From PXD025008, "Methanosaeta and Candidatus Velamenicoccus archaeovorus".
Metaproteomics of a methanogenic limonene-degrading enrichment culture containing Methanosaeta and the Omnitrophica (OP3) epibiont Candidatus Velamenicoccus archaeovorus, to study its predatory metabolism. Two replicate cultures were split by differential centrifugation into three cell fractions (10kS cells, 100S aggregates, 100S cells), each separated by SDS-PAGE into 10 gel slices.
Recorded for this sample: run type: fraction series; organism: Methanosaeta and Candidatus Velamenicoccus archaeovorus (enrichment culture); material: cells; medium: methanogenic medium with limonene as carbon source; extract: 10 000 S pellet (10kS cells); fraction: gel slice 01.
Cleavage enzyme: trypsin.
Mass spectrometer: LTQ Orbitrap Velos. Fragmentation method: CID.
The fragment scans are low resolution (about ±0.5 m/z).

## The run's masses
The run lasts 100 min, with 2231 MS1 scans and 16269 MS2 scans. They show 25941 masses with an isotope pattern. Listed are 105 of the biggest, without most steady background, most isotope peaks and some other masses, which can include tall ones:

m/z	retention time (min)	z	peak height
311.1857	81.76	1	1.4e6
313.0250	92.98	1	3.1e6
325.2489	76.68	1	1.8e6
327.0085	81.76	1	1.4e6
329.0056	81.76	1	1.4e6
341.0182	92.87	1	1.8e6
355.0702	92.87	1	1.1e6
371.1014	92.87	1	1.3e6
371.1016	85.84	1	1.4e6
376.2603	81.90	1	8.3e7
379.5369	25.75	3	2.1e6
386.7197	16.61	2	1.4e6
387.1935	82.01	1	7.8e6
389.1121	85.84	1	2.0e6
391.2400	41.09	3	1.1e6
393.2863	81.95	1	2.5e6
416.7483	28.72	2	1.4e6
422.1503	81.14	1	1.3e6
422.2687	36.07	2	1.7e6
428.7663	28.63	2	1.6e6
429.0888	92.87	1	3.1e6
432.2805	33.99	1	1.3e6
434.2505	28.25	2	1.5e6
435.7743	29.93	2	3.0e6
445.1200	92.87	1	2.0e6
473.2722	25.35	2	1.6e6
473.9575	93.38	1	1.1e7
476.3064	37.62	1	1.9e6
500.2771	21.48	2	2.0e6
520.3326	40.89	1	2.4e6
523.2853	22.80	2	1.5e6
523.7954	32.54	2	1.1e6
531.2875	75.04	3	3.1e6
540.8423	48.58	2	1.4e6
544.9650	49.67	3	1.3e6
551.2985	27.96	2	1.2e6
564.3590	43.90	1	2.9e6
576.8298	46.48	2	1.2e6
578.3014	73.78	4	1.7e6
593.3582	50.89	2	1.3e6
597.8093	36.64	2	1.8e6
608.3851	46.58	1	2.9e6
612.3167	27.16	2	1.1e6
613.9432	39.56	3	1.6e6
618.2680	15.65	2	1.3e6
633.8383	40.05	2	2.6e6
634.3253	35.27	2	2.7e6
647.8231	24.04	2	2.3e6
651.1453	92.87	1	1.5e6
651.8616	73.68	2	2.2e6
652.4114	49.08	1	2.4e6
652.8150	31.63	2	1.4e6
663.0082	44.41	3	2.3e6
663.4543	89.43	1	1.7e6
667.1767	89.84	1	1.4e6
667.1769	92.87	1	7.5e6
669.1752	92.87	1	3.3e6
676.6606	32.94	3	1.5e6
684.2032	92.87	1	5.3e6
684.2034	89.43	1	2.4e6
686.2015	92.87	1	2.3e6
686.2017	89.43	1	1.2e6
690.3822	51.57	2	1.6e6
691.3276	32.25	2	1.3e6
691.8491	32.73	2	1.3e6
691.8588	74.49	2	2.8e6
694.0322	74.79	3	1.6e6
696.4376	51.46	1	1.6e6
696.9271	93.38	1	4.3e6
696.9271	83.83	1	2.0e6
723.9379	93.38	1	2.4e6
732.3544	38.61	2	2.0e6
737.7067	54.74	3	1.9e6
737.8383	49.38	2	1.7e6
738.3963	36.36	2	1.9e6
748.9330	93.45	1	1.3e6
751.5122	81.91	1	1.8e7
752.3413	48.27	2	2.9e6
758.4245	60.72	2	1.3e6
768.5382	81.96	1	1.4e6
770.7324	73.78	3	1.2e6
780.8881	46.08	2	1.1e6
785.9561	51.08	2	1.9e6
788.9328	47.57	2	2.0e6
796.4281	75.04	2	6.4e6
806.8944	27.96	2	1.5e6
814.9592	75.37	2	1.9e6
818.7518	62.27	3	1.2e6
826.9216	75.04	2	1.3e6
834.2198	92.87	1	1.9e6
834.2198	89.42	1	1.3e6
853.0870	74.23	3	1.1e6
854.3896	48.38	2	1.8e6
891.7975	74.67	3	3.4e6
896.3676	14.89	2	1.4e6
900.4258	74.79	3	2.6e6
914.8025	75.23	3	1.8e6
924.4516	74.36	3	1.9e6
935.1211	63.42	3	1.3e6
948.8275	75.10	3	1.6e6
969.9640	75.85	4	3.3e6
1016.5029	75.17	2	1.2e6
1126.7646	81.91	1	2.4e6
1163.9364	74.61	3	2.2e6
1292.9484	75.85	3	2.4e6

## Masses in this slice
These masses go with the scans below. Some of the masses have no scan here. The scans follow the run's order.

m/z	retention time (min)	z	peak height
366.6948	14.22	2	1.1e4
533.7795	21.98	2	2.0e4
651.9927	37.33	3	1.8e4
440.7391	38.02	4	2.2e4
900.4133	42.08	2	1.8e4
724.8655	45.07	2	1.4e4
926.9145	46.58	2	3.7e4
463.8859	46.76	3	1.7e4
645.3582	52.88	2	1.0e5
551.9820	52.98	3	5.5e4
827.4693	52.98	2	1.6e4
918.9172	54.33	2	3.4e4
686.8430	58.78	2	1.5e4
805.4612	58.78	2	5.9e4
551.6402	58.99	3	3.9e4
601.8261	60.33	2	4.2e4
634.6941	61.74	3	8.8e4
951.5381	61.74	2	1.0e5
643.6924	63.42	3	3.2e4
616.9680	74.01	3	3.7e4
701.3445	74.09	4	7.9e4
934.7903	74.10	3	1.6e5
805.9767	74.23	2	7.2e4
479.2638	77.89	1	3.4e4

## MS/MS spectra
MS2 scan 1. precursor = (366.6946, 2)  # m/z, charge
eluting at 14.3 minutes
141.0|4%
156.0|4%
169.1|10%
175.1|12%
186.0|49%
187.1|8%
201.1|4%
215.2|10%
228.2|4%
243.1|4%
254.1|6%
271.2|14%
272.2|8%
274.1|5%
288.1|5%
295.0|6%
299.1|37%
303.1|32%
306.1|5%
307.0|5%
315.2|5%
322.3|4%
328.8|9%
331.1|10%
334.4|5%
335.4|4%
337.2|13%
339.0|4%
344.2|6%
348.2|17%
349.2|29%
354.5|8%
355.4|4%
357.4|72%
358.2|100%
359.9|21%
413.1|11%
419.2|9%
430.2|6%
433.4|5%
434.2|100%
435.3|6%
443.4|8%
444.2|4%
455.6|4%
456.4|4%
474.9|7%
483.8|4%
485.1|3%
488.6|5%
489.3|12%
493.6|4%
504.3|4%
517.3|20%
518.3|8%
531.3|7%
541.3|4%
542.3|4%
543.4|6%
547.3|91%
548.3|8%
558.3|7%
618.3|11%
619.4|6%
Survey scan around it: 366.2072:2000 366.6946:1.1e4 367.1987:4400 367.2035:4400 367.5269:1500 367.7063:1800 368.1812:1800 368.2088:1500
Suggested sequence: not identified

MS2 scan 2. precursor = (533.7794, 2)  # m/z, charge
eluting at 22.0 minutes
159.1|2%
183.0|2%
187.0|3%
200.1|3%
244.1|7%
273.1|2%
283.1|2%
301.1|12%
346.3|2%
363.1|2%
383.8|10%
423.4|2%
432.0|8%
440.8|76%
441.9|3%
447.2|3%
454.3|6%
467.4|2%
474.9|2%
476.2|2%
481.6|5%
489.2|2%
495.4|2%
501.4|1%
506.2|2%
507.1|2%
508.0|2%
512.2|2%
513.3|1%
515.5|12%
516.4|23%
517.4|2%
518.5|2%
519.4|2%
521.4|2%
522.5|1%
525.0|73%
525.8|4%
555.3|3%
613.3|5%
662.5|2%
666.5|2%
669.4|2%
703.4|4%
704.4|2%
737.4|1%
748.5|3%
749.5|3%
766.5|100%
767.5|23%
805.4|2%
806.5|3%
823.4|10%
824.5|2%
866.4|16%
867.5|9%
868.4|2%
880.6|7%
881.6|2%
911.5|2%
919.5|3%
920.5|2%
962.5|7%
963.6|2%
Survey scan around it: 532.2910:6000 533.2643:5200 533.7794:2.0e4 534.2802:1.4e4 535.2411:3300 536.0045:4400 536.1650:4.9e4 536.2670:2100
Suggested sequence: DANPNTPLPK (confidence 0.99)
What each peak is:
159.1|2% = none
183.0|2% = none
187.0|3% = b2
200.1|3% = none
244.1|7% = y2
273.1|2% = none
283.1|2% = b3-H2O
301.1|12% = b3
346.3|2% = none
363.1|2% = none
383.8|10% = y7++
423.4|2% = none
432.0|8% = y8-H2O++
440.8|76% = y8++
441.9|3% = none
447.2|3% = none
454.3|6% = y4
467.4|2% = none
474.9|2% = none
476.2|2% = y9++
481.6|5% = none
489.2|2% = none
495.4|2% = none
501.4|1% = none
506.2|2% = none
507.1|2% = none
508.0|2% = none
512.2|2% = b5
513.3|1% = none
515.5|12% = none
516.4|23% = none
517.4|2% = none
518.5|2% = none
519.4|2% = none
521.4|2% = none
522.5|1% = none
525.0|73% = prec-H2O++
525.8|4% = none
555.3|3% = y5
613.3|5% = b6
662.5|2% = none
666.5|2% = none
669.4|2% = none
703.4|4% = none
704.4|2% = none
737.4|1% = none
748.5|3% = y7-H2O
749.5|3% = none
766.5|100% = y7
767.5|23% = y7 isotope
805.4|2% = b8-H2O
806.5|3% = b8-NH3
823.4|10% = b8
824.5|2% = b8 isotope
866.4|16% = none
867.5|9% = none
868.4|2% = none
880.6|7% = y8
881.6|2% = y8 isotope
911.5|2% = none
919.5|3% = none
920.5|2% = none
962.5|7% = none
963.6|2% = none

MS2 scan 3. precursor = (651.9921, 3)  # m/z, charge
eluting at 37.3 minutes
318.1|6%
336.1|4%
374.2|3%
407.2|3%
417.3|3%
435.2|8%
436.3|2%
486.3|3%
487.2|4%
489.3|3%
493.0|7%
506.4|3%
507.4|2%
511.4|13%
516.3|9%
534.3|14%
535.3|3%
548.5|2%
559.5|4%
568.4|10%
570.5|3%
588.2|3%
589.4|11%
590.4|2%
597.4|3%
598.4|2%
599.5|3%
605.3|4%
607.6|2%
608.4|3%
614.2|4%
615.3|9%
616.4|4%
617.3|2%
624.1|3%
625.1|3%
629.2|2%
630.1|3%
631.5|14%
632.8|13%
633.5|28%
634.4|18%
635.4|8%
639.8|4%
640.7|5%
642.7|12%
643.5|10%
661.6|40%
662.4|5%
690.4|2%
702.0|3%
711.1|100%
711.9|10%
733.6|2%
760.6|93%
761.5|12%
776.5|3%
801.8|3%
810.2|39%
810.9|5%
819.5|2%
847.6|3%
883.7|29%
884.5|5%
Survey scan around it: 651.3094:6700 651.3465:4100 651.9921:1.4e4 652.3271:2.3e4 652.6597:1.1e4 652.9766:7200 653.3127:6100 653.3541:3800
Suggested sequence: TSFVVVGENPGSKYDQAR (confidence 0.99)
What each peak is:
318.1|6% = none
336.1|4% = b3
374.2|3% = y3
407.2|3% = none
417.3|3% = none
435.2|8% = b4
436.3|2% = b4 isotope
486.3|3% = none
487.2|4% = none
489.3|3% = y4
493.0|7% = none
506.4|3% = none
507.4|2% = none
511.4|13% = y9++
516.3|9% = none
534.3|14% = b5
535.3|3% = b5 isotope
548.5|2% = none
559.5|4% = none
568.4|10% = y10++
570.5|3% = none
588.2|3% = none
589.4|11% = y16+++
590.4|2% = none
597.4|3% = none
598.4|2% = none
599.5|3% = none
605.3|4% = none
607.6|2% = none
608.4|3% = none
614.2|4% = none
615.3|9% = b6-H2O
616.4|4% = b6-H2O isotope
617.3|2% = none
624.1|3% = none
625.1|3% = none
629.2|2% = none
630.1|3% = none
631.5|14% = none
632.8|13% = y11++
633.5|28% = b6
634.4|18% = none
635.4|8% = none
639.8|4% = none
640.7|5% = none
642.7|12% = none
643.5|10% = none
661.6|40% = y12++
662.4|5% = none
690.4|2% = b7
702.0|3% = none
711.1|100% = y13++
711.9|10% = none
733.6|2% = none
760.6|93% = y14++
761.5|12% = none
776.5|3% = none
801.8|3% = none
810.2|39% = y15++
810.9|5% = none
819.5|2% = b8
847.6|3% = none
883.7|29% = y16++
884.5|5% = none

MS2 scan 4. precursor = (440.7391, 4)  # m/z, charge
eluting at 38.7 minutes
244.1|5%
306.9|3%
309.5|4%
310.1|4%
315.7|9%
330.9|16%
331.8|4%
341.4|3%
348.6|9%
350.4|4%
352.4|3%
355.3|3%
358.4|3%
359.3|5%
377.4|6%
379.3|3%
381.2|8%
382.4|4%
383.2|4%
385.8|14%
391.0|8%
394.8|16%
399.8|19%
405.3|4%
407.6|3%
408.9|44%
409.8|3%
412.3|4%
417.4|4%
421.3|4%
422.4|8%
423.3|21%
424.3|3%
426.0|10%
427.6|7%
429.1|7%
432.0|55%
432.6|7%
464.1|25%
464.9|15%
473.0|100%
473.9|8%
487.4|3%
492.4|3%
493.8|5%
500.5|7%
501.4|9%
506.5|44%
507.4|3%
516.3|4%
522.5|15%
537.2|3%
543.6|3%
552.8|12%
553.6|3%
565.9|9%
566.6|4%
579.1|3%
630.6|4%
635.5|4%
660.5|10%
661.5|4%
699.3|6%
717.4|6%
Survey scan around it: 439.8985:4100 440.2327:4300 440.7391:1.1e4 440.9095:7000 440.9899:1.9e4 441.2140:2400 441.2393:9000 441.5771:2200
Suggested sequence: DQKEESVQGVPFLRK (confidence 0.99)
What each peak is:
244.1|5% = b2
306.9|3% = none
309.5|4% = none
310.1|4% = none
315.7|9% = b5++ or y8+++
330.9|16% = y5++
331.8|4% = none
341.4|3% = none
348.6|9% = none
350.4|4% = none
352.4|3% = none
355.3|3% = none
358.4|3% = none
359.3|5% = none
377.4|6% = none
379.3|3% = none
381.2|8% = none
382.4|4% = none
383.2|4% = none
385.8|14% = none
391.0|8% = none
394.8|16% = none
399.8|19% = b7-H2O++ or y7-H2O++
405.3|4% = none
407.6|3% = none
408.9|44% = y7++ or b7++
409.8|3% = none
412.3|4% = none
417.4|4% = none
421.3|4% = none
422.4|8% = none
423.3|21% = none
424.3|3% = none
426.0|10% = none
427.6|7% = none
429.1|7% = none
432.0|55% = none
432.6|7% = none
464.1|25% = none
464.9|15% = none
473.0|100% = y8++ or b8++
473.9|8% = none
487.4|3% = none
492.4|3% = none
493.8|5% = none
500.5|7% = none
501.4|9% = b9++ or b4
506.5|44% = y13+++
507.4|3% = none
516.3|4% = none
522.5|15% = y9++
537.2|3% = none
543.6|3% = none
552.8|12% = none
553.6|3% = none
565.9|9% = y10++
566.6|4% = none
579.1|3% = none
630.6|4% = none
635.5|4% = none
660.5|10% = y5
661.5|4% = y5 isotope
699.3|6% = none
717.4|6% = b6

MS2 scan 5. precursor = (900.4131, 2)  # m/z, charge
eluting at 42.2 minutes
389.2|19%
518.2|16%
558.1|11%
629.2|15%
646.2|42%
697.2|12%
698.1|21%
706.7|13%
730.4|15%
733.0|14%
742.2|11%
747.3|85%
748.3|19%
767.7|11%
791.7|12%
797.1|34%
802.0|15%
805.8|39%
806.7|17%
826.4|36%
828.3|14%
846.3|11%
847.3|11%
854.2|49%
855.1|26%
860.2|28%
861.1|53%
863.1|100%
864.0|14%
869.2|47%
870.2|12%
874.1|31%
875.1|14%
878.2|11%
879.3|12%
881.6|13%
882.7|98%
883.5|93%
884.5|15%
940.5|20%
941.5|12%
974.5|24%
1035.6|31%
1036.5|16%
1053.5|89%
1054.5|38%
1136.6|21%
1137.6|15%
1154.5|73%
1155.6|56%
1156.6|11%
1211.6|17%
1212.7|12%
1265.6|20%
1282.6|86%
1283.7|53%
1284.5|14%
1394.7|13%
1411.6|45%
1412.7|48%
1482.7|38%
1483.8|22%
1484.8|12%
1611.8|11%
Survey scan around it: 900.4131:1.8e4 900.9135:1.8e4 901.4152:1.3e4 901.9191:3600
Suggested sequence: EYTRFENLTGAEAQNG (confidence 0.99)
What each peak is:
389.2|19% = y4
518.2|16% = y5
558.1|11% = none
629.2|15% = y7-NH3
646.2|42% = y7
697.2|12% = b5
698.1|21% = none
706.7|13% = none
730.4|15% = y8-NH3
733.0|14% = none
742.2|11% = none
747.3|85% = y8
748.3|19% = y8 isotope
767.7|11% = none
791.7|12% = none
797.1|34% = none
802.0|15% = none
805.8|39% = none
806.7|17% = none
826.4|36% = b6
828.3|14% = none
846.3|11% = none
847.3|11% = none
854.2|49% = none
855.1|26% = none
860.2|28% = none
861.1|53% = none
863.1|100% = b15++
864.0|14% = none
869.2|47% = none
870.2|12% = none
874.1|31% = none
875.1|14% = none
878.2|11% = none
879.3|12% = none
881.6|13% = none
882.7|98% = none
883.5|93% = none
884.5|15% = none
940.5|20% = b7
941.5|12% = b7 isotope
974.5|24% = y10
1035.6|31% = none
1036.5|16% = none
1053.5|89% = b8
1054.5|38% = b8 isotope
1136.6|21% = b9-H2O
1137.6|15% = none
1154.5|73% = b9
1155.6|56% = b9 isotope
1156.6|11% = none
1211.6|17% = b10
1212.7|12% = b10 isotope
1265.6|20% = b11-NH3
1282.6|86% = b11
1283.7|53% = b11 isotope
1284.5|14% = none
1394.7|13% = none
1411.6|45% = b12
1412.7|48% = b12 isotope
1482.7|38% = b13
1483.8|22% = b13 isotope
1484.8|12% = none
1611.8|11% = none

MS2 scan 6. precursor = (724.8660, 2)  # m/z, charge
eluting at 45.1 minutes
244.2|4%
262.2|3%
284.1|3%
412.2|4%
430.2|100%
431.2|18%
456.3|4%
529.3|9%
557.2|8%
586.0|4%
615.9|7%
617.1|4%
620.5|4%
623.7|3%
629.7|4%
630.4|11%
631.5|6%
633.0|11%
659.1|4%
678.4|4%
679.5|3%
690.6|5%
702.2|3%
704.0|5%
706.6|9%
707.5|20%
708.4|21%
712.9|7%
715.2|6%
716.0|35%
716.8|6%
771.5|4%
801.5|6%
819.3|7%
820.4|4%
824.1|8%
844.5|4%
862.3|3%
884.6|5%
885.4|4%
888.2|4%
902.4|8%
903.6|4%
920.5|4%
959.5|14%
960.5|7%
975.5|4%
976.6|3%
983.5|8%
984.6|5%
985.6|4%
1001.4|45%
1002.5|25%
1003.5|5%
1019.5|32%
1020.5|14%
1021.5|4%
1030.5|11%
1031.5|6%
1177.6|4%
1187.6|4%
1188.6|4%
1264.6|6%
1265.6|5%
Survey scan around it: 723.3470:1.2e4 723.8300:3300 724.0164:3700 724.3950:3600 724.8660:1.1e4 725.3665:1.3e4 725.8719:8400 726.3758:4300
Suggested sequence: IASFADDVTVPADK (confidence 0.99)
What each peak is:
244.2|4% = none
262.2|3% = y2
284.1|3% = none
412.2|4% = y4-H2O
430.2|100% = y4
431.2|18% = y4 isotope
456.3|4% = none
529.3|9% = y5
557.2|8% = none
586.0|4% = none
615.9|7% = none
617.1|4% = none
620.5|4% = none
623.7|3% = none
629.7|4% = none
630.4|11% = y6
631.5|6% = y6 isotope
633.0|11% = y12++
659.1|4% = none
678.4|4% = none
679.5|3% = none
690.6|5% = none
702.2|3% = b7-H2O
704.0|5% = none
706.6|9% = none
707.5|20% = none
708.4|21% = none
712.9|7% = none
715.2|6% = none
716.0|35% = prec-H2O++
716.8|6% = none
771.5|4% = none
801.5|6% = none
819.3|7% = b8
820.4|4% = b8 isotope
824.1|8% = none
844.5|4% = y8
862.3|3% = none
884.6|5% = none
885.4|4% = none
888.2|4% = none
902.4|8% = b9-H2O
903.6|4% = b9-H2O isotope
920.5|4% = b9
959.5|14% = y9
960.5|7% = y9 isotope
975.5|4% = none
976.6|3% = none
983.5|8% = none
984.6|5% = none
985.6|4% = none
1001.4|45% = b10-H2O
1002.5|25% = b10-H2O isotope
1003.5|5% = none
1019.5|32% = b10
1020.5|14% = b10 isotope
1021.5|4% = none
1030.5|11% = y10
1031.5|6% = y10 isotope
1177.6|4% = y11
1187.6|4% = b12
1188.6|4% = none
1264.6|6% = y12
1265.6|5% = y12 isotope

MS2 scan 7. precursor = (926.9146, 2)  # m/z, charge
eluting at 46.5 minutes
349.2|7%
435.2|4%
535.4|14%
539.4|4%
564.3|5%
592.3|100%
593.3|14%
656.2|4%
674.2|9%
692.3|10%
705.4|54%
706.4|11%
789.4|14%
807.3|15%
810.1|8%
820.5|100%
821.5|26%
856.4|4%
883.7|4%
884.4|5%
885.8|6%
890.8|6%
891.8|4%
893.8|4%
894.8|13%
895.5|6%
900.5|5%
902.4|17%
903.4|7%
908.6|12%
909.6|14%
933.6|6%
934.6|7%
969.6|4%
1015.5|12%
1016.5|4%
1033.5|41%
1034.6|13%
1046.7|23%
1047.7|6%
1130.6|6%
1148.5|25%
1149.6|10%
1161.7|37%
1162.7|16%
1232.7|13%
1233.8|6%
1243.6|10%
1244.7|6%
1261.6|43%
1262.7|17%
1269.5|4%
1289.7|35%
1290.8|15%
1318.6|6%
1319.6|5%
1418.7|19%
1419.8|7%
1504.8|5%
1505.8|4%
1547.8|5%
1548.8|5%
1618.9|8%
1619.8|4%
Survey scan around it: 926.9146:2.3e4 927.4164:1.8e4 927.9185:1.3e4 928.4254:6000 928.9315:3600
Suggested sequence: SM(ox)AEEGADIIDIGGESSR (confidence 0.99)
What each peak is:
349.2|7% = y3
435.2|4% = b4
535.4|14% = y5
539.4|4% = none
564.3|5% = b5
592.3|100% = y6
593.3|14% = none
656.2|4% = none
674.2|9% = b7-H2O
692.3|10% = b7
705.4|54% = y7
706.4|11% = y7 isotope
789.4|14% = b8-H2O
807.3|15% = b8
810.1|8% = y16++
820.5|100% = y8
821.5|26% = y8 isotope
856.4|4% = none
883.7|4% = y17++
884.4|5% = none
885.8|6% = none
890.8|6% = none
891.8|4% = none
893.8|4% = none
894.8|13% = none
895.5|6% = none
900.5|5% = none
902.4|17% = b9-H2O
903.4|7% = b9-H2O isotope
908.6|12% = none
909.6|14% = none
933.6|6% = y9
934.6|7% = none
969.6|4% = none
1015.5|12% = b10-H2O
1016.5|4% = none
1033.5|41% = b10
1034.6|13% = b10 isotope
1046.7|23% = y10
1047.7|6% = y10 isotope
1130.6|6% = b11-H2O
1148.5|25% = b11
1149.6|10% = b11 isotope
1161.7|37% = y11
1162.7|16% = y11 isotope
1232.7|13% = y12
1233.8|6% = y12 isotope
1243.6|10% = b12-H2O
1244.7|6% = b12-H2O isotope
1261.6|43% = b12
1262.7|17% = b12 isotope
1269.5|4% = none
1289.7|35% = y13
1290.8|15% = y13 isotope
1318.6|6% = b13
1319.6|5% = b13 isotope
1418.7|19% = y14
1419.8|7% = y14 isotope
1504.8|5% = b15
1505.8|4% = b15 isotope
1547.8|5% = y15
1548.8|5% = y15 isotope
1618.9|8% = y16
1619.8|4% = y16 isotope

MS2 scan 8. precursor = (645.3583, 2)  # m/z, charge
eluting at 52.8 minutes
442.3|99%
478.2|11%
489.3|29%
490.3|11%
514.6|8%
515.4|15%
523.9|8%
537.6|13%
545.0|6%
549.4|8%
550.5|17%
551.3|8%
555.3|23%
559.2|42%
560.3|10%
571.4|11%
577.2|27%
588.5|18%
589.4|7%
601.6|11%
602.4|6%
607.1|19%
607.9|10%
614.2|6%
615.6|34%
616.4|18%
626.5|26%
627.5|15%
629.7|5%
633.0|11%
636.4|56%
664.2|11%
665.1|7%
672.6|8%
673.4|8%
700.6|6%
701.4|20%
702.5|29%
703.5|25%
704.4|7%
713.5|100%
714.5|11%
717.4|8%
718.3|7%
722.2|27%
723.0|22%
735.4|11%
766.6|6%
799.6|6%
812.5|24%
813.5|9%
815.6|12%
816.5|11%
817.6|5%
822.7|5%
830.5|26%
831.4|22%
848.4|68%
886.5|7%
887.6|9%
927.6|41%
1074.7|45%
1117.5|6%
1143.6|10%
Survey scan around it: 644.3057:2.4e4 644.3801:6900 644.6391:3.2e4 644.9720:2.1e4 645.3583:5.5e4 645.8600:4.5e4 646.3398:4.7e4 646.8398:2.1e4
Suggested sequence: NTFDVSAIPVVK (confidence 0.99)
What each peak is:
442.3|99% = y4
478.2|11% = b4
489.3|29% = none
490.3|11% = none
514.6|8% = none
515.4|15% = none
523.9|8% = none
537.6|13% = none
545.0|6% = none
549.4|8% = a5
550.5|17% = none
551.3|8% = none
555.3|23% = y5
559.2|42% = b5-H2O
560.3|10% = none
571.4|11% = none
577.2|27% = b5
588.5|18% = y11++
589.4|7% = none
601.6|11% = none
602.4|6% = none
607.1|19% = none
607.9|10% = none
614.2|6% = none
615.6|34% = none
616.4|18% = none
626.5|26% = y6
627.5|15% = none
629.7|5% = none
633.0|11% = none
636.4|56% = prec-H2O++
664.2|11% = b6
665.1|7% = none
672.6|8% = none
673.4|8% = none
700.6|6% = none
701.4|20% = none
702.5|29% = none
703.5|25% = none
704.4|7% = none
713.5|100% = y7
714.5|11% = y7 isotope
717.4|8% = b7-H2O
718.3|7% = none
722.2|27% = none
723.0|22% = none
735.4|11% = b7
766.6|6% = none
799.6|6% = none
812.5|24% = y8
813.5|9% = y8 isotope
815.6|12% = none
816.5|11% = none
817.6|5% = none
822.7|5% = none
830.5|26% = b8-H2O
831.4|22% = none
848.4|68% = b8
886.5|7% = none
887.6|9% = none
927.6|41% = y9
1074.7|45% = y10
1117.5|6% = none
1143.6|10% = b11

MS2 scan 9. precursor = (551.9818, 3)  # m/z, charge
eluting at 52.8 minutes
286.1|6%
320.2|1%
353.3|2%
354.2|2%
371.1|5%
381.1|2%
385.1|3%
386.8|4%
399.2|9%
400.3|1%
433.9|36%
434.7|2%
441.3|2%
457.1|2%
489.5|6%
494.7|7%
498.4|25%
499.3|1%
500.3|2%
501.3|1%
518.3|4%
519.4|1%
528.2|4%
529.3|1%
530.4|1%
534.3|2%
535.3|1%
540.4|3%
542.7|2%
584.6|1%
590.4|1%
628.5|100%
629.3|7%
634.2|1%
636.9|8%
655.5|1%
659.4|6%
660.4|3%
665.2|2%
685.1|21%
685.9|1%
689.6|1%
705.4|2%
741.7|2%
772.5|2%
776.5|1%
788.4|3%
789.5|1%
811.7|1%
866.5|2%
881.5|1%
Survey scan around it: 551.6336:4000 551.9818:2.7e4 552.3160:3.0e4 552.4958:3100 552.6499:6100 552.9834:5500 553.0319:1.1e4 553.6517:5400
Suggested sequence: GDLLFLEPGQAKPIR (confidence 0.99)
What each peak is:
286.1|6% = b3
320.2|1% = none
353.3|2% = none
354.2|2% = none
371.1|5% = a4
381.1|2% = b4-H2O
385.1|3% = none
386.8|4% = none
399.2|9% = b4
400.3|1% = b4 isotope
433.9|36% = y8++
434.7|2% = none
441.3|2% = none
457.1|2% = none
489.5|6% = none
494.7|7% = none
498.4|25% = y9++
499.3|1% = none
500.3|2% = none
501.3|1% = none
518.3|4% = a5
519.4|1% = none
528.2|4% = b5-H2O
529.3|1% = b5-H2O isotope
530.4|1% = none
534.3|2% = none
535.3|1% = none
540.4|3% = none
542.7|2% = none
584.6|1% = none
590.4|1% = none
628.5|100% = y11++
629.3|7% = none
634.2|1% = none
636.9|8% = none
655.5|1% = none
659.4|6% = b6
660.4|3% = b6 isotope
665.2|2% = none
685.1|21% = y12++
685.9|1% = none
689.6|1% = none
705.4|2% = none
741.7|2% = none
772.5|2% = none
776.5|1% = none
788.4|3% = b7
789.5|1% = b7 isotope
811.7|1% = none
866.5|2% = y8
881.5|1% = none

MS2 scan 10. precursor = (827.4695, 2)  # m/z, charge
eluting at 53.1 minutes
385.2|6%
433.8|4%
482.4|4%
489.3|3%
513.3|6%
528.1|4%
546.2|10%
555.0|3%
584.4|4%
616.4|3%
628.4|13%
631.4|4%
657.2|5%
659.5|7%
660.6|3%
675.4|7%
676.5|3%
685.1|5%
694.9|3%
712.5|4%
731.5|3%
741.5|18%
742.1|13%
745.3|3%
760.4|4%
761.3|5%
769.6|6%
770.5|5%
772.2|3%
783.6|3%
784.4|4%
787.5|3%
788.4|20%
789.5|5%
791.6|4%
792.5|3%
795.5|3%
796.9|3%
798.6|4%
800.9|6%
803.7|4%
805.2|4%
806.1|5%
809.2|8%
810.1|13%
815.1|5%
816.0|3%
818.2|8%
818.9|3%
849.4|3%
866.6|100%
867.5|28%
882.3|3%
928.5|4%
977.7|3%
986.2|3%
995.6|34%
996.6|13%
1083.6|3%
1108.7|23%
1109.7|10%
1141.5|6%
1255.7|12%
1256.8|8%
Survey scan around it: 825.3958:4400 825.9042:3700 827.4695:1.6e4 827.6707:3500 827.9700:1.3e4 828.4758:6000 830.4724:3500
The same neutral mass as scan 9, at another charge and at about the same time. The peaks in common include that scan's b6, b7, y8 and y11++.
Suggested sequence: GDLLFLEPGQAKPIR (confidence 0.99)
What each peak is:
385.2|6% = none
433.8|4% = none
482.4|4% = none
489.3|3% = none
513.3|6% = y4
528.1|4% = none
546.2|10% = b5
555.0|3% = none
584.4|4% = y5
616.4|3% = none
628.4|13% = y11++
631.4|4% = a6
657.2|5% = none
659.5|7% = b6
660.6|3% = b6 isotope
675.4|7% = none
676.5|3% = none
685.1|5% = none
694.9|3% = none
712.5|4% = y6
731.5|3% = none
741.5|18% = y13++
742.1|13% = none
745.3|3% = none
760.4|4% = none
761.3|5% = none
769.6|6% = y7
770.5|5% = none
772.2|3% = none
783.6|3% = none
784.4|4% = none
787.5|3% = none
788.4|20% = b7
789.5|5% = b7 isotope
791.6|4% = none
792.5|3% = none
795.5|3% = none
796.9|3% = none
798.6|4% = none
800.9|6% = none
803.7|4% = none
805.2|4% = none
806.1|5% = none
809.2|8% = none
810.1|13% = none
815.1|5% = none
816.0|3% = none
818.2|8% = prec-H2O++
818.9|3% = none
849.4|3% = y8-NH3
866.6|100% = y8
867.5|28% = none
882.3|3% = none
928.5|4% = none
977.7|3% = none
986.2|3% = none
995.6|34% = y9
996.6|13% = y9 isotope
1083.6|3% = none
1108.7|23% = y10
1109.7|10% = y10 isotope
1141.5|6% = b11
1255.7|12% = y11
1256.8|8% = y11 isotope

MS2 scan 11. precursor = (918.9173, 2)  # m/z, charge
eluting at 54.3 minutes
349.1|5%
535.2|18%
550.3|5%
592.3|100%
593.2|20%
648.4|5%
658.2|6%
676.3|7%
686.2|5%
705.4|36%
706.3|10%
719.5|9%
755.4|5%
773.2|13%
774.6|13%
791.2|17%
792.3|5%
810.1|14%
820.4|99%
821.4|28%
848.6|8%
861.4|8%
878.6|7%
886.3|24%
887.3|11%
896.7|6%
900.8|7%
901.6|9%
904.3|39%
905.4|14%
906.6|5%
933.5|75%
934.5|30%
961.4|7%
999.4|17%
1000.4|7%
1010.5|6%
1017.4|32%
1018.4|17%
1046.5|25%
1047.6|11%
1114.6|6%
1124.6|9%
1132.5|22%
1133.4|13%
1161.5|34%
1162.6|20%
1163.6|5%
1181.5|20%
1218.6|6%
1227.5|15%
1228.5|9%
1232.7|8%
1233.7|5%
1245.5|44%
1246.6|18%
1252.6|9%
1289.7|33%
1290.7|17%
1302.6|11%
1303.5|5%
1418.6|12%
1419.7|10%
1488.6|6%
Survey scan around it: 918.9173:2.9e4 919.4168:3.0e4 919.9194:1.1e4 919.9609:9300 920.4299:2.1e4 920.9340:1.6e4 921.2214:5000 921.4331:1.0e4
Relative to scan 7, this peptide measures about 15.99 Da lighter. The peaks in common include that scan's y8, y9, y10, y11, y12, y13, y14 and y16++. Shifted by that mass: scan 7's b7 to 676.3, b8 to 791.2, b10 to 1017.4, b11 to 1132.5, b12 to 1245.5.
Suggested sequence: SMAEEGADIIDIGGESSR (confidence 0.99)
What each peak is:
349.1|5% = y3
535.2|18% = y5
550.3|5% = none
592.3|100% = y6
593.2|20% = y6 isotope
648.4|5% = a7
658.2|6% = b7-H2O
676.3|7% = b7
686.2|5% = none
705.4|36% = y7
706.3|10% = y7 isotope
719.5|9% = none
755.4|5% = none
773.2|13% = b8-H2O
774.6|13% = y15++
791.2|17% = b8
792.3|5% = b8 isotope
810.1|14% = y16++
820.4|99% = y8
821.4|28% = y8 isotope
848.6|8% = none
861.4|8% = none
878.6|7% = none
886.3|24% = b9-H2O
887.3|11% = b9-H2O isotope
896.7|6% = none
900.8|7% = none
901.6|9% = none
904.3|39% = b9
905.4|14% = b9 isotope
906.6|5% = none
933.5|75% = y9
934.5|30% = y9 isotope
961.4|7% = none
999.4|17% = b10-H2O
1000.4|7% = none
1010.5|6% = none
1017.4|32% = b10
1018.4|17% = b10 isotope
1046.5|25% = y10
1047.6|11% = y10 isotope
1114.6|6% = none
1124.6|9% = none
1132.5|22% = b11
1133.4|13% = b11 isotope
1161.5|34% = y11
1162.6|20% = y11 isotope
1163.6|5% = none
1181.5|20% = none
1218.6|6% = none
1227.5|15% = b12-H2O
1228.5|9% = b12-H2O isotope
1232.7|8% = y12
1233.7|5% = y12 isotope
1245.5|44% = b12
1246.6|18% = b12 isotope
1252.6|9% = none
1289.7|33% = y13
1290.7|17% = y13 isotope
1302.6|11% = b13
1303.5|5% = b13 isotope
1418.6|12% = y14
1419.7|10% = y14 isotope
1488.6|6% = b15

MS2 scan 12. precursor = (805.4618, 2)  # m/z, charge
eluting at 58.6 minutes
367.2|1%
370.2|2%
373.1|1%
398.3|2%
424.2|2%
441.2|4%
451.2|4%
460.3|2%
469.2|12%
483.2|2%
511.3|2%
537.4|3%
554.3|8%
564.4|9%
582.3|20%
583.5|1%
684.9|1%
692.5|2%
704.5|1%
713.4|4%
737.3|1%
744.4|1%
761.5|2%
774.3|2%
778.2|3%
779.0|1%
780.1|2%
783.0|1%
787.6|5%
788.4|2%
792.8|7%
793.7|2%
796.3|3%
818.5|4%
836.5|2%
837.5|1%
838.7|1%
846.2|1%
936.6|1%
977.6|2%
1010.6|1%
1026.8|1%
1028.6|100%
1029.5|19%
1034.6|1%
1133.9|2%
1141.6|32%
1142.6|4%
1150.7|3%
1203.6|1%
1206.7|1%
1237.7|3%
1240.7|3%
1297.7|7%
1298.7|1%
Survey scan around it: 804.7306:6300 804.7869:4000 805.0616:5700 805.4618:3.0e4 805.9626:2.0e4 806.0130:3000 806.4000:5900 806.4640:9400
Suggested sequence: ALGAGVIPLGSLTSPEK (confidence 0.99)
What each peak is:
367.2|1% = none
370.2|2% = none
373.1|1% = none
398.3|2% = none
424.2|2% = none
441.2|4% = a6
451.2|4% = b6-H2O
460.3|2% = y4
469.2|12% = b6
483.2|2% = none
511.3|2% = none
537.4|3% = none
554.3|8% = a7
564.4|9% = b7-H2O
582.3|20% = b7
583.5|1% = b7 isotope
684.9|1% = none
692.5|2% = none
704.5|1% = none
713.4|4% = y15++
737.3|1% = none
744.4|1% = none
761.5|2% = none
774.3|2% = none
778.2|3% = none
779.0|1% = none
780.1|2% = none
783.0|1% = none
787.6|5% = none
788.4|2% = none
792.8|7% = none
793.7|2% = none
796.3|3% = none
818.5|4% = y8
836.5|2% = none
837.5|1% = none
838.7|1% = none
846.2|1% = none
936.6|1% = b11
977.6|2% = none
1010.6|1% = none
1026.8|1% = none
1028.6|100% = y10
1029.5|19% = y10 isotope
1034.6|1% = none
1133.9|2% = none
1141.6|32% = y11
1142.6|4% = y11 isotope
1150.7|3% = b13
1203.6|1% = none
1206.7|1% = none
1237.7|3% = b14
1240.7|3% = y12
1297.7|7% = y13
1298.7|1% = y13 isotope

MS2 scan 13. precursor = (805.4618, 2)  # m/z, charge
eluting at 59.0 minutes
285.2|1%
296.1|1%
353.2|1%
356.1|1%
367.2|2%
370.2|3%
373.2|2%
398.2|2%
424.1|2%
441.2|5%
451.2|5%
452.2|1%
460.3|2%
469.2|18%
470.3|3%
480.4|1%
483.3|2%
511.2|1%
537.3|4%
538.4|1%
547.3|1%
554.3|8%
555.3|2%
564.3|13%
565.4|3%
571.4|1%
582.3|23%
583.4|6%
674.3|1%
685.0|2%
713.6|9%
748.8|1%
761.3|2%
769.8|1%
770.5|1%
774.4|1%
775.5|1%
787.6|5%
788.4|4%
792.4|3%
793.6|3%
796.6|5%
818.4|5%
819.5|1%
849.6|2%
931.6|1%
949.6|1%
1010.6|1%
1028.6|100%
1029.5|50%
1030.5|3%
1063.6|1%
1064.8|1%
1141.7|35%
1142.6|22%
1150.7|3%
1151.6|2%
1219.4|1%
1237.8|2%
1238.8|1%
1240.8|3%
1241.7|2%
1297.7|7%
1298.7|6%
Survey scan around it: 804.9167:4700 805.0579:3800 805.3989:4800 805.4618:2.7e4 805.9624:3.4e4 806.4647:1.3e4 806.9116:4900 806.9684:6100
The same precursor as scan 12 and at about the same time. Recurring here: that scan's b7, b13, b14, y8, y10, y11, y13 and y15++.
Suggested sequence: ALGAGVIPLGSLTSPEK (confidence 0.99)
What each peak is:
285.2|1% = none
296.1|1% = none
353.2|1% = none
356.1|1% = none
367.2|2% = none
370.2|3% = b5
373.2|2% = y3
398.2|2% = none
424.1|2% = none
441.2|5% = a6
451.2|5% = b6-H2O
452.2|1% = b6-H2O isotope
460.3|2% = none
469.2|18% = b6
470.3|3% = b6 isotope
480.4|1% = none
483.3|2% = none
511.2|1% = none
537.3|4% = none
538.4|1% = none
547.3|1% = none
554.3|8% = a7
555.3|2% = none
564.3|13% = b7-H2O
565.4|3% = b7-H2O isotope
571.4|1% = none
582.3|23% = b7
583.4|6% = b7 isotope
674.3|1% = none
685.0|2% = none
713.6|9% = y15++
748.8|1% = none
761.3|2% = y7
769.8|1% = none
770.5|1% = none
774.4|1% = none
775.5|1% = none
787.6|5% = none
788.4|4% = none
792.4|3% = b9
793.6|3% = none
796.6|5% = prec-H2O++
818.4|5% = y8
819.5|1% = y8 isotope
849.6|2% = none
931.6|1% = none
949.6|1% = none
1010.6|1% = none
1028.6|100% = y10
1029.5|50% = y10 isotope
1030.5|3% = none
1063.6|1% = none
1064.8|1% = none
1141.7|35% = y11
1142.6|22% = y11 isotope
1150.7|3% = b13
1151.6|2% = b13 isotope
1219.4|1% = none
1237.8|2% = b14
1238.8|1% = b14 isotope
1240.8|3% = none
1241.7|2% = none
1297.7|7% = y13
1298.7|6% = y13 isotope

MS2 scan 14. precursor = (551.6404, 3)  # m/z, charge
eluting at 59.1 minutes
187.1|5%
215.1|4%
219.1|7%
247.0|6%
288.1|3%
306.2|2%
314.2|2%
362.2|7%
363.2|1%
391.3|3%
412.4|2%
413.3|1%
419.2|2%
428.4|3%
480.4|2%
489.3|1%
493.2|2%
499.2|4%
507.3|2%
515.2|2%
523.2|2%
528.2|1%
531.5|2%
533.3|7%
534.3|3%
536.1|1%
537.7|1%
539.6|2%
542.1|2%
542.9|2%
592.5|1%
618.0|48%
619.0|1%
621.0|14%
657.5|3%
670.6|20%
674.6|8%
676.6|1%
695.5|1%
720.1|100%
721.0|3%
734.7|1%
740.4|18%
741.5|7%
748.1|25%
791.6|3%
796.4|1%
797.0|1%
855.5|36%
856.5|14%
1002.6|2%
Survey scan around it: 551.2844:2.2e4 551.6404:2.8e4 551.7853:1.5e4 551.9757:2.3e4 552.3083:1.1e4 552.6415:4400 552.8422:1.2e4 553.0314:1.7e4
Suggested sequence: none found

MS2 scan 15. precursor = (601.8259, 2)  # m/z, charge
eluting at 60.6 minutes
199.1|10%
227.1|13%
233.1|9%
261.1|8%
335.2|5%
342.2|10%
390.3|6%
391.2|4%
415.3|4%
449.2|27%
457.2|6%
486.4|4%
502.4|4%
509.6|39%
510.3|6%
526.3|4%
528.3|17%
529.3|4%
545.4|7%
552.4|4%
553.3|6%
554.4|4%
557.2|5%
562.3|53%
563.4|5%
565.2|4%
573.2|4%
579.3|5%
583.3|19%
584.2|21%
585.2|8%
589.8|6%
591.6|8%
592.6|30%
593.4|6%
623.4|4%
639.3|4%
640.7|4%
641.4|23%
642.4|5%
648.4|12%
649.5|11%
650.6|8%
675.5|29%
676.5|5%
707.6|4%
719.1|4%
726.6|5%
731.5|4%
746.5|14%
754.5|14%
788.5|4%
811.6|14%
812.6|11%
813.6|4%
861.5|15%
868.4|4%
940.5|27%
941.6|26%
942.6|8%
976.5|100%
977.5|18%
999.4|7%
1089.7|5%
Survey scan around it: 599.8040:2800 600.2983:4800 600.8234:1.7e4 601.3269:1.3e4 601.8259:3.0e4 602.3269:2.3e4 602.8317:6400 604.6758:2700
Suggested sequence: unassigned

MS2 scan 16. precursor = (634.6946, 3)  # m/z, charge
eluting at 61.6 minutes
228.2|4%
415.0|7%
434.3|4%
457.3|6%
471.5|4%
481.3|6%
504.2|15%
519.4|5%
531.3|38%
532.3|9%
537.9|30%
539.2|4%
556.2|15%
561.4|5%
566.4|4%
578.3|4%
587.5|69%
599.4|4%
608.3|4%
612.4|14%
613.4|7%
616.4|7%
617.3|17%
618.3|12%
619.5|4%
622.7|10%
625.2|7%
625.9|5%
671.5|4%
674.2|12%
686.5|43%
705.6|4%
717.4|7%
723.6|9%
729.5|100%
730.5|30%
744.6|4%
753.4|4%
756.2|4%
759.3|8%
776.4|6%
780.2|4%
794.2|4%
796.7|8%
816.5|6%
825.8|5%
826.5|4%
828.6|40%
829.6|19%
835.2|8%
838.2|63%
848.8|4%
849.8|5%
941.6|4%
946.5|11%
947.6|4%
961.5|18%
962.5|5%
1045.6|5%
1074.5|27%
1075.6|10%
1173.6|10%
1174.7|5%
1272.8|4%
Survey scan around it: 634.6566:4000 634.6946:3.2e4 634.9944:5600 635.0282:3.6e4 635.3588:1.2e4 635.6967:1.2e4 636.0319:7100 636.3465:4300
Suggested sequence: NISAAVGYGGALVVVPSISK (confidence 0.99)
What each peak is:
228.2|4% = b2
415.0|7% = y8++
434.3|4% = y4
457.3|6% = b5
471.5|4% = y9++
481.3|6% = b11++
504.2|15% = none
519.4|5% = none
531.3|38% = y5
532.3|9% = y5 isotope
537.9|30% = b12++
539.2|4% = none
556.2|15% = b6
561.4|5% = none
566.4|4% = none
578.3|4% = b13-H2O++
587.5|69% = b13++
599.4|4% = none
608.3|4% = none
612.4|14% = y6-H2O
613.4|7% = none
616.4|7% = none
617.3|17% = none
618.3|12% = none
619.5|4% = none
622.7|10% = none
625.2|7% = none
625.9|5% = none
671.5|4% = none
674.2|12% = y14++
686.5|43% = b15++
705.6|4% = none
717.4|7% = none
723.6|9% = y15++
729.5|100% = y7
730.5|30% = y7 isotope
744.6|4% = none
753.4|4% = none
756.2|4% = none
759.3|8% = y16++ or b8-NH3
776.4|6% = b8
780.2|4% = none
794.2|4% = none
796.7|8% = none
816.5|6% = none
825.8|5% = none
826.5|4% = none
828.6|40% = y8
829.6|19% = y8 isotope
835.2|8% = b18++
838.2|63% = y18++
848.8|4% = none
849.8|5% = none
941.6|4% = y9
946.5|11% = none
947.6|4% = none
961.5|18% = b11
962.5|5% = b11 isotope
1045.6|5% = none
1074.5|27% = b12
1075.6|10% = b12 isotope
1173.6|10% = b13
1174.7|5% = b13 isotope
1272.8|4% = none

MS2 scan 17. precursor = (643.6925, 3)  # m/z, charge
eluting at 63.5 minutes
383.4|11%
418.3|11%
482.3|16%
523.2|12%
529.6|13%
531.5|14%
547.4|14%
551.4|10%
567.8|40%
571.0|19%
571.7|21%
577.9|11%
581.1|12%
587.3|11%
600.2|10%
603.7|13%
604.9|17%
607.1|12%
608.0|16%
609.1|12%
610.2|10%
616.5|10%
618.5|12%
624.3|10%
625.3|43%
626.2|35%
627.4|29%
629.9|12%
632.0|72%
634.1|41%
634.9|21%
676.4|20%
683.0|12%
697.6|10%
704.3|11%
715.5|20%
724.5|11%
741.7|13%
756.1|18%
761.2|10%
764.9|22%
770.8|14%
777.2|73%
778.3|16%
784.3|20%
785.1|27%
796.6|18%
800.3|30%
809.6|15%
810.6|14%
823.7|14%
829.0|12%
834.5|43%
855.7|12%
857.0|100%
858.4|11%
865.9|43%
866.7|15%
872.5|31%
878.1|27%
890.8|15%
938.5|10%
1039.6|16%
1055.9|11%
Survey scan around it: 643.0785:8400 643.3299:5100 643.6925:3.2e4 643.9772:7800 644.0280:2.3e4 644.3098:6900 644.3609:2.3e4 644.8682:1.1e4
Suggested sequence: VVLAVTNLGATLTEEGVSR (confidence 0.99)
What each peak is:
383.4|11% = none
418.3|11% = y4
482.3|16% = b5
523.2|12% = none
529.6|13% = none
531.5|14% = none
547.4|14% = y5
551.4|10% = none
567.8|40% = b12-H2O++
571.0|19% = none
571.7|21% = none
577.9|11% = none
581.1|12% = none
587.3|11% = none
600.2|10% = none
603.7|13% = none
604.9|17% = none
607.1|12% = none
608.0|16% = none
609.1|12% = none
610.2|10% = none
616.5|10% = none
618.5|12% = none
624.3|10% = none
625.3|43% = none
626.2|35% = none
627.4|29% = none
629.9|12% = none
632.0|72% = none
634.1|41% = none
634.9|21% = none
676.4|20% = y6
683.0|12% = none
697.6|10% = none
704.3|11% = none
715.5|20% = none
724.5|11% = y14++
741.7|13% = none
756.1|18% = none
761.2|10% = none
764.9|22% = none
770.8|14% = none
777.2|73% = y7
778.3|16% = y7 isotope
784.3|20% = none
785.1|27% = b16++
796.6|18% = none
800.3|30% = none
809.6|15% = y16++
810.6|14% = none
823.7|14% = none
829.0|12% = none
834.5|43% = b17++
855.7|12% = none
857.0|100% = none
858.4|11% = none
865.9|43% = y17++
866.7|15% = none
872.5|31% = none
878.1|27% = b18++
890.8|15% = none
938.5|10% = b10
1039.6|16% = b11
1055.9|11% = none

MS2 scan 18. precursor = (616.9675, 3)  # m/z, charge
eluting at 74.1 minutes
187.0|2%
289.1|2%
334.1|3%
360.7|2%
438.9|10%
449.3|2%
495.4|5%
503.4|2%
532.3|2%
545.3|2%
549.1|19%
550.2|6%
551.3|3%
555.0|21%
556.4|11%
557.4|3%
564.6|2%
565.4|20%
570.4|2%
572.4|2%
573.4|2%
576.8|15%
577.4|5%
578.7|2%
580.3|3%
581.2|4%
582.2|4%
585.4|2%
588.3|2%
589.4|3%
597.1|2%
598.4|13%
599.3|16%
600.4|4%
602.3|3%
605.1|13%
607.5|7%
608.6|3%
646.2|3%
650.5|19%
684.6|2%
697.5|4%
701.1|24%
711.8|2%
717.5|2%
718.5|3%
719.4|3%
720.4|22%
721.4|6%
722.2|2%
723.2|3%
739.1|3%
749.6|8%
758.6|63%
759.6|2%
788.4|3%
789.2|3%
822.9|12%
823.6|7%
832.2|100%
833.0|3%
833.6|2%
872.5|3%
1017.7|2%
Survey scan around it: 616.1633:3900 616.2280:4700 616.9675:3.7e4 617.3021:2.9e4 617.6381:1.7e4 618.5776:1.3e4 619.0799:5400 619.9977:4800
Suggested sequence: DAFDTFYLRPFDVSR (confidence 0.99)
What each peak is:
187.0|2% = b2
289.1|2% = none
334.1|3% = b3
360.7|2% = none
438.9|10% = y7++
449.3|2% = b4
495.4|5% = y8++
503.4|2% = none
532.3|2% = none
545.3|2% = none
549.1|19% = y13-H2O+++
550.2|6% = none
551.3|3% = none
555.0|21% = y13+++
556.4|11% = b9-H2O++
557.4|3% = none
564.6|2% = none
565.4|20% = b9++
570.4|2% = none
572.4|2% = none
573.4|2% = none
576.8|15% = y9++
577.4|5% = none
578.7|2% = none
580.3|3% = none
581.2|4% = none
582.2|4% = none
585.4|2% = none
588.3|2% = none
589.4|3% = none
597.1|2% = none
598.4|13% = none
599.3|16% = none
600.4|4% = none
602.3|3% = none
605.1|13% = b10-H2O++
607.5|7% = none
608.6|3% = none
646.2|3% = none
650.5|19% = y10++
684.6|2% = none
697.5|4% = b6
701.1|24% = y11++
711.8|2% = none
717.5|2% = none
718.5|3% = none
719.4|3% = none
720.4|22% = y6
721.4|6% = y6 isotope
722.2|2% = none
723.2|3% = none
739.1|3% = none
749.6|8% = y12-H2O++
758.6|63% = y12++
759.6|2% = none
788.4|3% = none
789.2|3% = none
822.9|12% = y13-H2O++
823.6|7% = none
832.2|100% = y13++
833.0|3% = none
833.6|2% = none
872.5|3% = none
1017.7|2% = none

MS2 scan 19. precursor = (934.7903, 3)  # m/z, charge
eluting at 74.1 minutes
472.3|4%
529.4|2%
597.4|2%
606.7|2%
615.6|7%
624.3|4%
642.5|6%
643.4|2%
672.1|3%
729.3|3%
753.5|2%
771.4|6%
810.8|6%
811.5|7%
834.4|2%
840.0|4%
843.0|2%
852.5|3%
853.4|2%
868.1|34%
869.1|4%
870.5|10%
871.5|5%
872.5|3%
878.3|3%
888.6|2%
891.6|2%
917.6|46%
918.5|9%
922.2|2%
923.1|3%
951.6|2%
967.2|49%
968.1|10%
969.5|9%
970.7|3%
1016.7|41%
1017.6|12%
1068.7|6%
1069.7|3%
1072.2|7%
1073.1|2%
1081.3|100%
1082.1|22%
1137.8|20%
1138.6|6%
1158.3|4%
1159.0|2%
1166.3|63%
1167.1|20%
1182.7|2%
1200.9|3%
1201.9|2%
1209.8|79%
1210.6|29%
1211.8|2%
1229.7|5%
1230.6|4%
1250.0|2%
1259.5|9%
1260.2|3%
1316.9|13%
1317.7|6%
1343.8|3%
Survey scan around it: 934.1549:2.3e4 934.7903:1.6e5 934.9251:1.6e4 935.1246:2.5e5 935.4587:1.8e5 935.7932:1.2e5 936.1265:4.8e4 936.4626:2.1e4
Suggested sequence: GIDVSGIEVVVNYDLPEDAENYVHR (confidence 0.99)
What each peak is:
472.3|4% = b5
529.4|2% = b6
597.4|2% = none
606.7|2% = none
615.6|7% = none
624.3|4% = b7-H2O
642.5|6% = b7
643.4|2% = b7 isotope
672.1|3% = none
729.3|3% = y12++
753.5|2% = b8-H2O
771.4|6% = b8
810.8|6% = none
811.5|7% = none
834.4|2% = none
840.0|4% = none
843.0|2% = none
852.5|3% = b9-H2O
853.4|2% = none
868.1|34% = y14++
869.1|4% = none
870.5|10% = b9
871.5|5% = none
872.5|3% = none
878.3|3% = none
888.6|2% = y7
891.6|2% = none
917.6|46% = y15++
918.5|9% = none
922.2|2% = none
923.1|3% = none
951.6|2% = none
967.2|49% = y16++
968.1|10% = none
969.5|9% = b10
970.7|3% = b10 isotope
1016.7|41% = y17++
1017.6|12% = none
1068.7|6% = b11
1069.7|3% = b11 isotope
1072.2|7% = none
1073.1|2% = none
1081.3|100% = y18++
1082.1|22% = none
1137.8|20% = y19++
1138.6|6% = none
1158.3|4% = none
1159.0|2% = none
1166.3|63% = y20++
1167.1|20% = none
1182.7|2% = b12
1200.9|3% = none
1201.9|2% = none
1209.8|79% = y21++
1210.6|29% = none
1211.8|2% = none
1229.7|5% = y10
1230.6|4% = y10 isotope
1250.0|2% = none
1259.5|9% = y22++
1260.2|3% = none
1316.9|13% = y23++
1317.7|6% = none
1343.8|3% = none

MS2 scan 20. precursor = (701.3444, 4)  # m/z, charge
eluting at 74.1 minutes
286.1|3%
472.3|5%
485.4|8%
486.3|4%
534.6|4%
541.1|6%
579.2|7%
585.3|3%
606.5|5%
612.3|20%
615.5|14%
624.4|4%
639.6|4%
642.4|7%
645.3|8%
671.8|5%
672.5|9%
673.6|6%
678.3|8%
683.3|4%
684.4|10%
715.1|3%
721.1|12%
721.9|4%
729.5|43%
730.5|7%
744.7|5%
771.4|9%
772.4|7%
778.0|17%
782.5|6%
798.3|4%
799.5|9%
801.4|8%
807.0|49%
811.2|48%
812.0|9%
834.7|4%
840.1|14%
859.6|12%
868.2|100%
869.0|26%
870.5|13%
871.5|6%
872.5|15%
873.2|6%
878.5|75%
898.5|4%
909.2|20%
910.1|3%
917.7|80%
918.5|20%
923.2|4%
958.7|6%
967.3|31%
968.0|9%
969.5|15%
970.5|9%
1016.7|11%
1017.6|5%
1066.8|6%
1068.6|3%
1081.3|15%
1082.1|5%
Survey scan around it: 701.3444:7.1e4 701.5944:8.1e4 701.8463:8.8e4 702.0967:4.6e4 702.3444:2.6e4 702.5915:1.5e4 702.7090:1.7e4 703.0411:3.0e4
Same neutral mass as scan 19, at another charge and at about the same time. Shared peaks include scan 19's b10, b11, y12++, y14++, y15++, y16++, y17++ and y18++.
Suggested sequence: GIDVSGIEVVVNYDLPEDAENYVHR (confidence 0.99)
What each peak is:
286.1|3% = b3
472.3|5% = b5
485.4|8% = b10++
486.3|4% = none
534.6|4% = none
541.1|6% = none
579.2|7% = none
585.3|3% = none
606.5|5% = none
612.3|20% = y15+++
615.5|14% = y10++
624.4|4% = b7-H2O
639.6|4% = none
642.4|7% = b7
645.3|8% = none
671.8|5% = none
672.5|9% = none
673.6|6% = none
678.3|8% = none
683.3|4% = none
684.4|10% = none
715.1|3% = none
721.1|12% = y18+++ or y12-NH3++
721.9|4% = none
729.5|43% = y12++
730.5|7% = none
744.7|5% = none
771.4|9% = b8
772.4|7% = none
778.0|17% = y20+++
782.5|6% = none
798.3|4% = none
799.5|9% = none
801.4|8% = none
807.0|49% = y21+++
811.2|48% = y13++
812.0|9% = none
834.7|4% = none
840.1|14% = y22+++
859.6|12% = none
868.2|100% = y14++
869.0|26% = none
870.5|13% = b9
871.5|6% = none
872.5|15% = none
873.2|6% = none
878.5|75% = y23+++
898.5|4% = none
909.2|20% = none
910.1|3% = none
917.7|80% = y15++
918.5|20% = none
923.2|4% = none
958.7|6% = none
967.3|31% = y16++
968.0|9% = none
969.5|15% = b10
970.5|9% = b10 isotope
1016.7|11% = y17++
1017.6|5% = none
1066.8|6% = none
1068.6|3% = b11
1081.3|15% = y18++
1082.1|5% = none

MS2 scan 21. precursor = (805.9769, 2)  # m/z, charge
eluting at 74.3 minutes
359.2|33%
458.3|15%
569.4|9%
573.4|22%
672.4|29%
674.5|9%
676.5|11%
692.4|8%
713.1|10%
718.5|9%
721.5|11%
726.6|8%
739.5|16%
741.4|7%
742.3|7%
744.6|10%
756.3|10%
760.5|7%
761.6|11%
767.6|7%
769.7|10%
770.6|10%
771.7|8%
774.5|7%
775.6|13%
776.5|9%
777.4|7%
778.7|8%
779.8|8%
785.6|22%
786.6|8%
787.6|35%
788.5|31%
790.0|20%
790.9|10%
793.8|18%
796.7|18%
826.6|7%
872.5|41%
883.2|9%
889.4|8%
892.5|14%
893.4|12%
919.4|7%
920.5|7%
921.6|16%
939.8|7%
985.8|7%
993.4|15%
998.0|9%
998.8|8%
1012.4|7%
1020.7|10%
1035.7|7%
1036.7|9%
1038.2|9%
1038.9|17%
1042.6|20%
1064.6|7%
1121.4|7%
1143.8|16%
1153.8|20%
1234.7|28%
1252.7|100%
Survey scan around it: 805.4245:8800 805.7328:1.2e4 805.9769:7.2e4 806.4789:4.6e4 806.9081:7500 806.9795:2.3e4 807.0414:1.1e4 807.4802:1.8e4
Suggested sequence: GIALLTGLSIVDVPSR (confidence 0.99)
What each peak is:
359.2|33% = y3
458.3|15% = y4
569.4|9% = b6
573.4|22% = y5
672.4|29% = y6
674.5|9% = none
676.5|11% = none
692.4|8% = none
713.1|10% = none
718.5|9% = none
721.5|11% = b8-H2O
726.6|8% = none
739.5|16% = b8
741.4|7% = none
742.3|7% = none
744.6|10% = none
756.3|10% = none
760.5|7% = none
761.6|11% = none
767.6|7% = y7-H2O
769.7|10% = none
770.6|10% = none
771.7|8% = none
774.5|7% = none
775.6|13% = none
776.5|9% = none
777.4|7% = none
778.7|8% = none
779.8|8% = none
785.6|22% = y7
786.6|8% = y7 isotope
787.6|35% = none
788.5|31% = none
790.0|20% = none
790.9|10% = none
793.8|18% = none
796.7|18% = none
826.6|7% = b9
872.5|41% = y8
883.2|9% = none
889.4|8% = none
892.5|14% = none
893.4|12% = none
919.4|7% = none
920.5|7% = none
921.6|16% = b10-H2O
939.8|7% = b10
985.8|7% = y9
993.4|15% = none
998.0|9% = none
998.8|8% = none
1012.4|7% = none
1020.7|10% = b11-H2O
1035.7|7% = none
1036.7|9% = none
1038.2|9% = none
1038.9|17% = none
1042.6|20% = y10
1064.6|7% = none
1121.4|7% = none
1143.8|16% = y11
1153.8|20% = b12
1234.7|28% = b13-H2O
1252.7|100% = b13

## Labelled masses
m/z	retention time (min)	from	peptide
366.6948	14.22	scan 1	unknown
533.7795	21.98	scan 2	DANPNTPLPK
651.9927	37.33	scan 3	TSFVVVGENPGSKYDQAR
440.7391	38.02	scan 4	DQKEESVQGVPFLRK
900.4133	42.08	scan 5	EYTRFENLTGAEAQNG
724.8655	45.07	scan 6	IASFADDVTVPADK
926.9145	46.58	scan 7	SM(ox)AEEGADIIDIGGESSR
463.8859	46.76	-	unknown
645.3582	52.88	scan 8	NTFDVSAIPVVK
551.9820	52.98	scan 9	GDLLFLEPGQAKPIR
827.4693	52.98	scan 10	GDLLFLEPGQAKPIR
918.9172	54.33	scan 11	SMAEEGADIIDIGGESSR
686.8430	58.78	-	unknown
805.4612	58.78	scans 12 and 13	ALGAGVIPLGSLTSPEK
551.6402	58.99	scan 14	unknown
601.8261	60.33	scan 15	unknown
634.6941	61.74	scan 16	NISAAVGYGGALVVVPSISK
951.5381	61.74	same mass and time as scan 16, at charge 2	NISAAVGYGGALVVVPSISK
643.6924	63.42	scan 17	VVLAVTNLGATLTEEGVSR
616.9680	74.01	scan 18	DAFDTFYLRPFDVSR
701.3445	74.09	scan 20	GIDVSGIEVVVNYDLPEDAENYVHR
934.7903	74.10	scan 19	GIDVSGIEVVVNYDLPEDAENYVHR
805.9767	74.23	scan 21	GIALLTGLSIVDVPSR
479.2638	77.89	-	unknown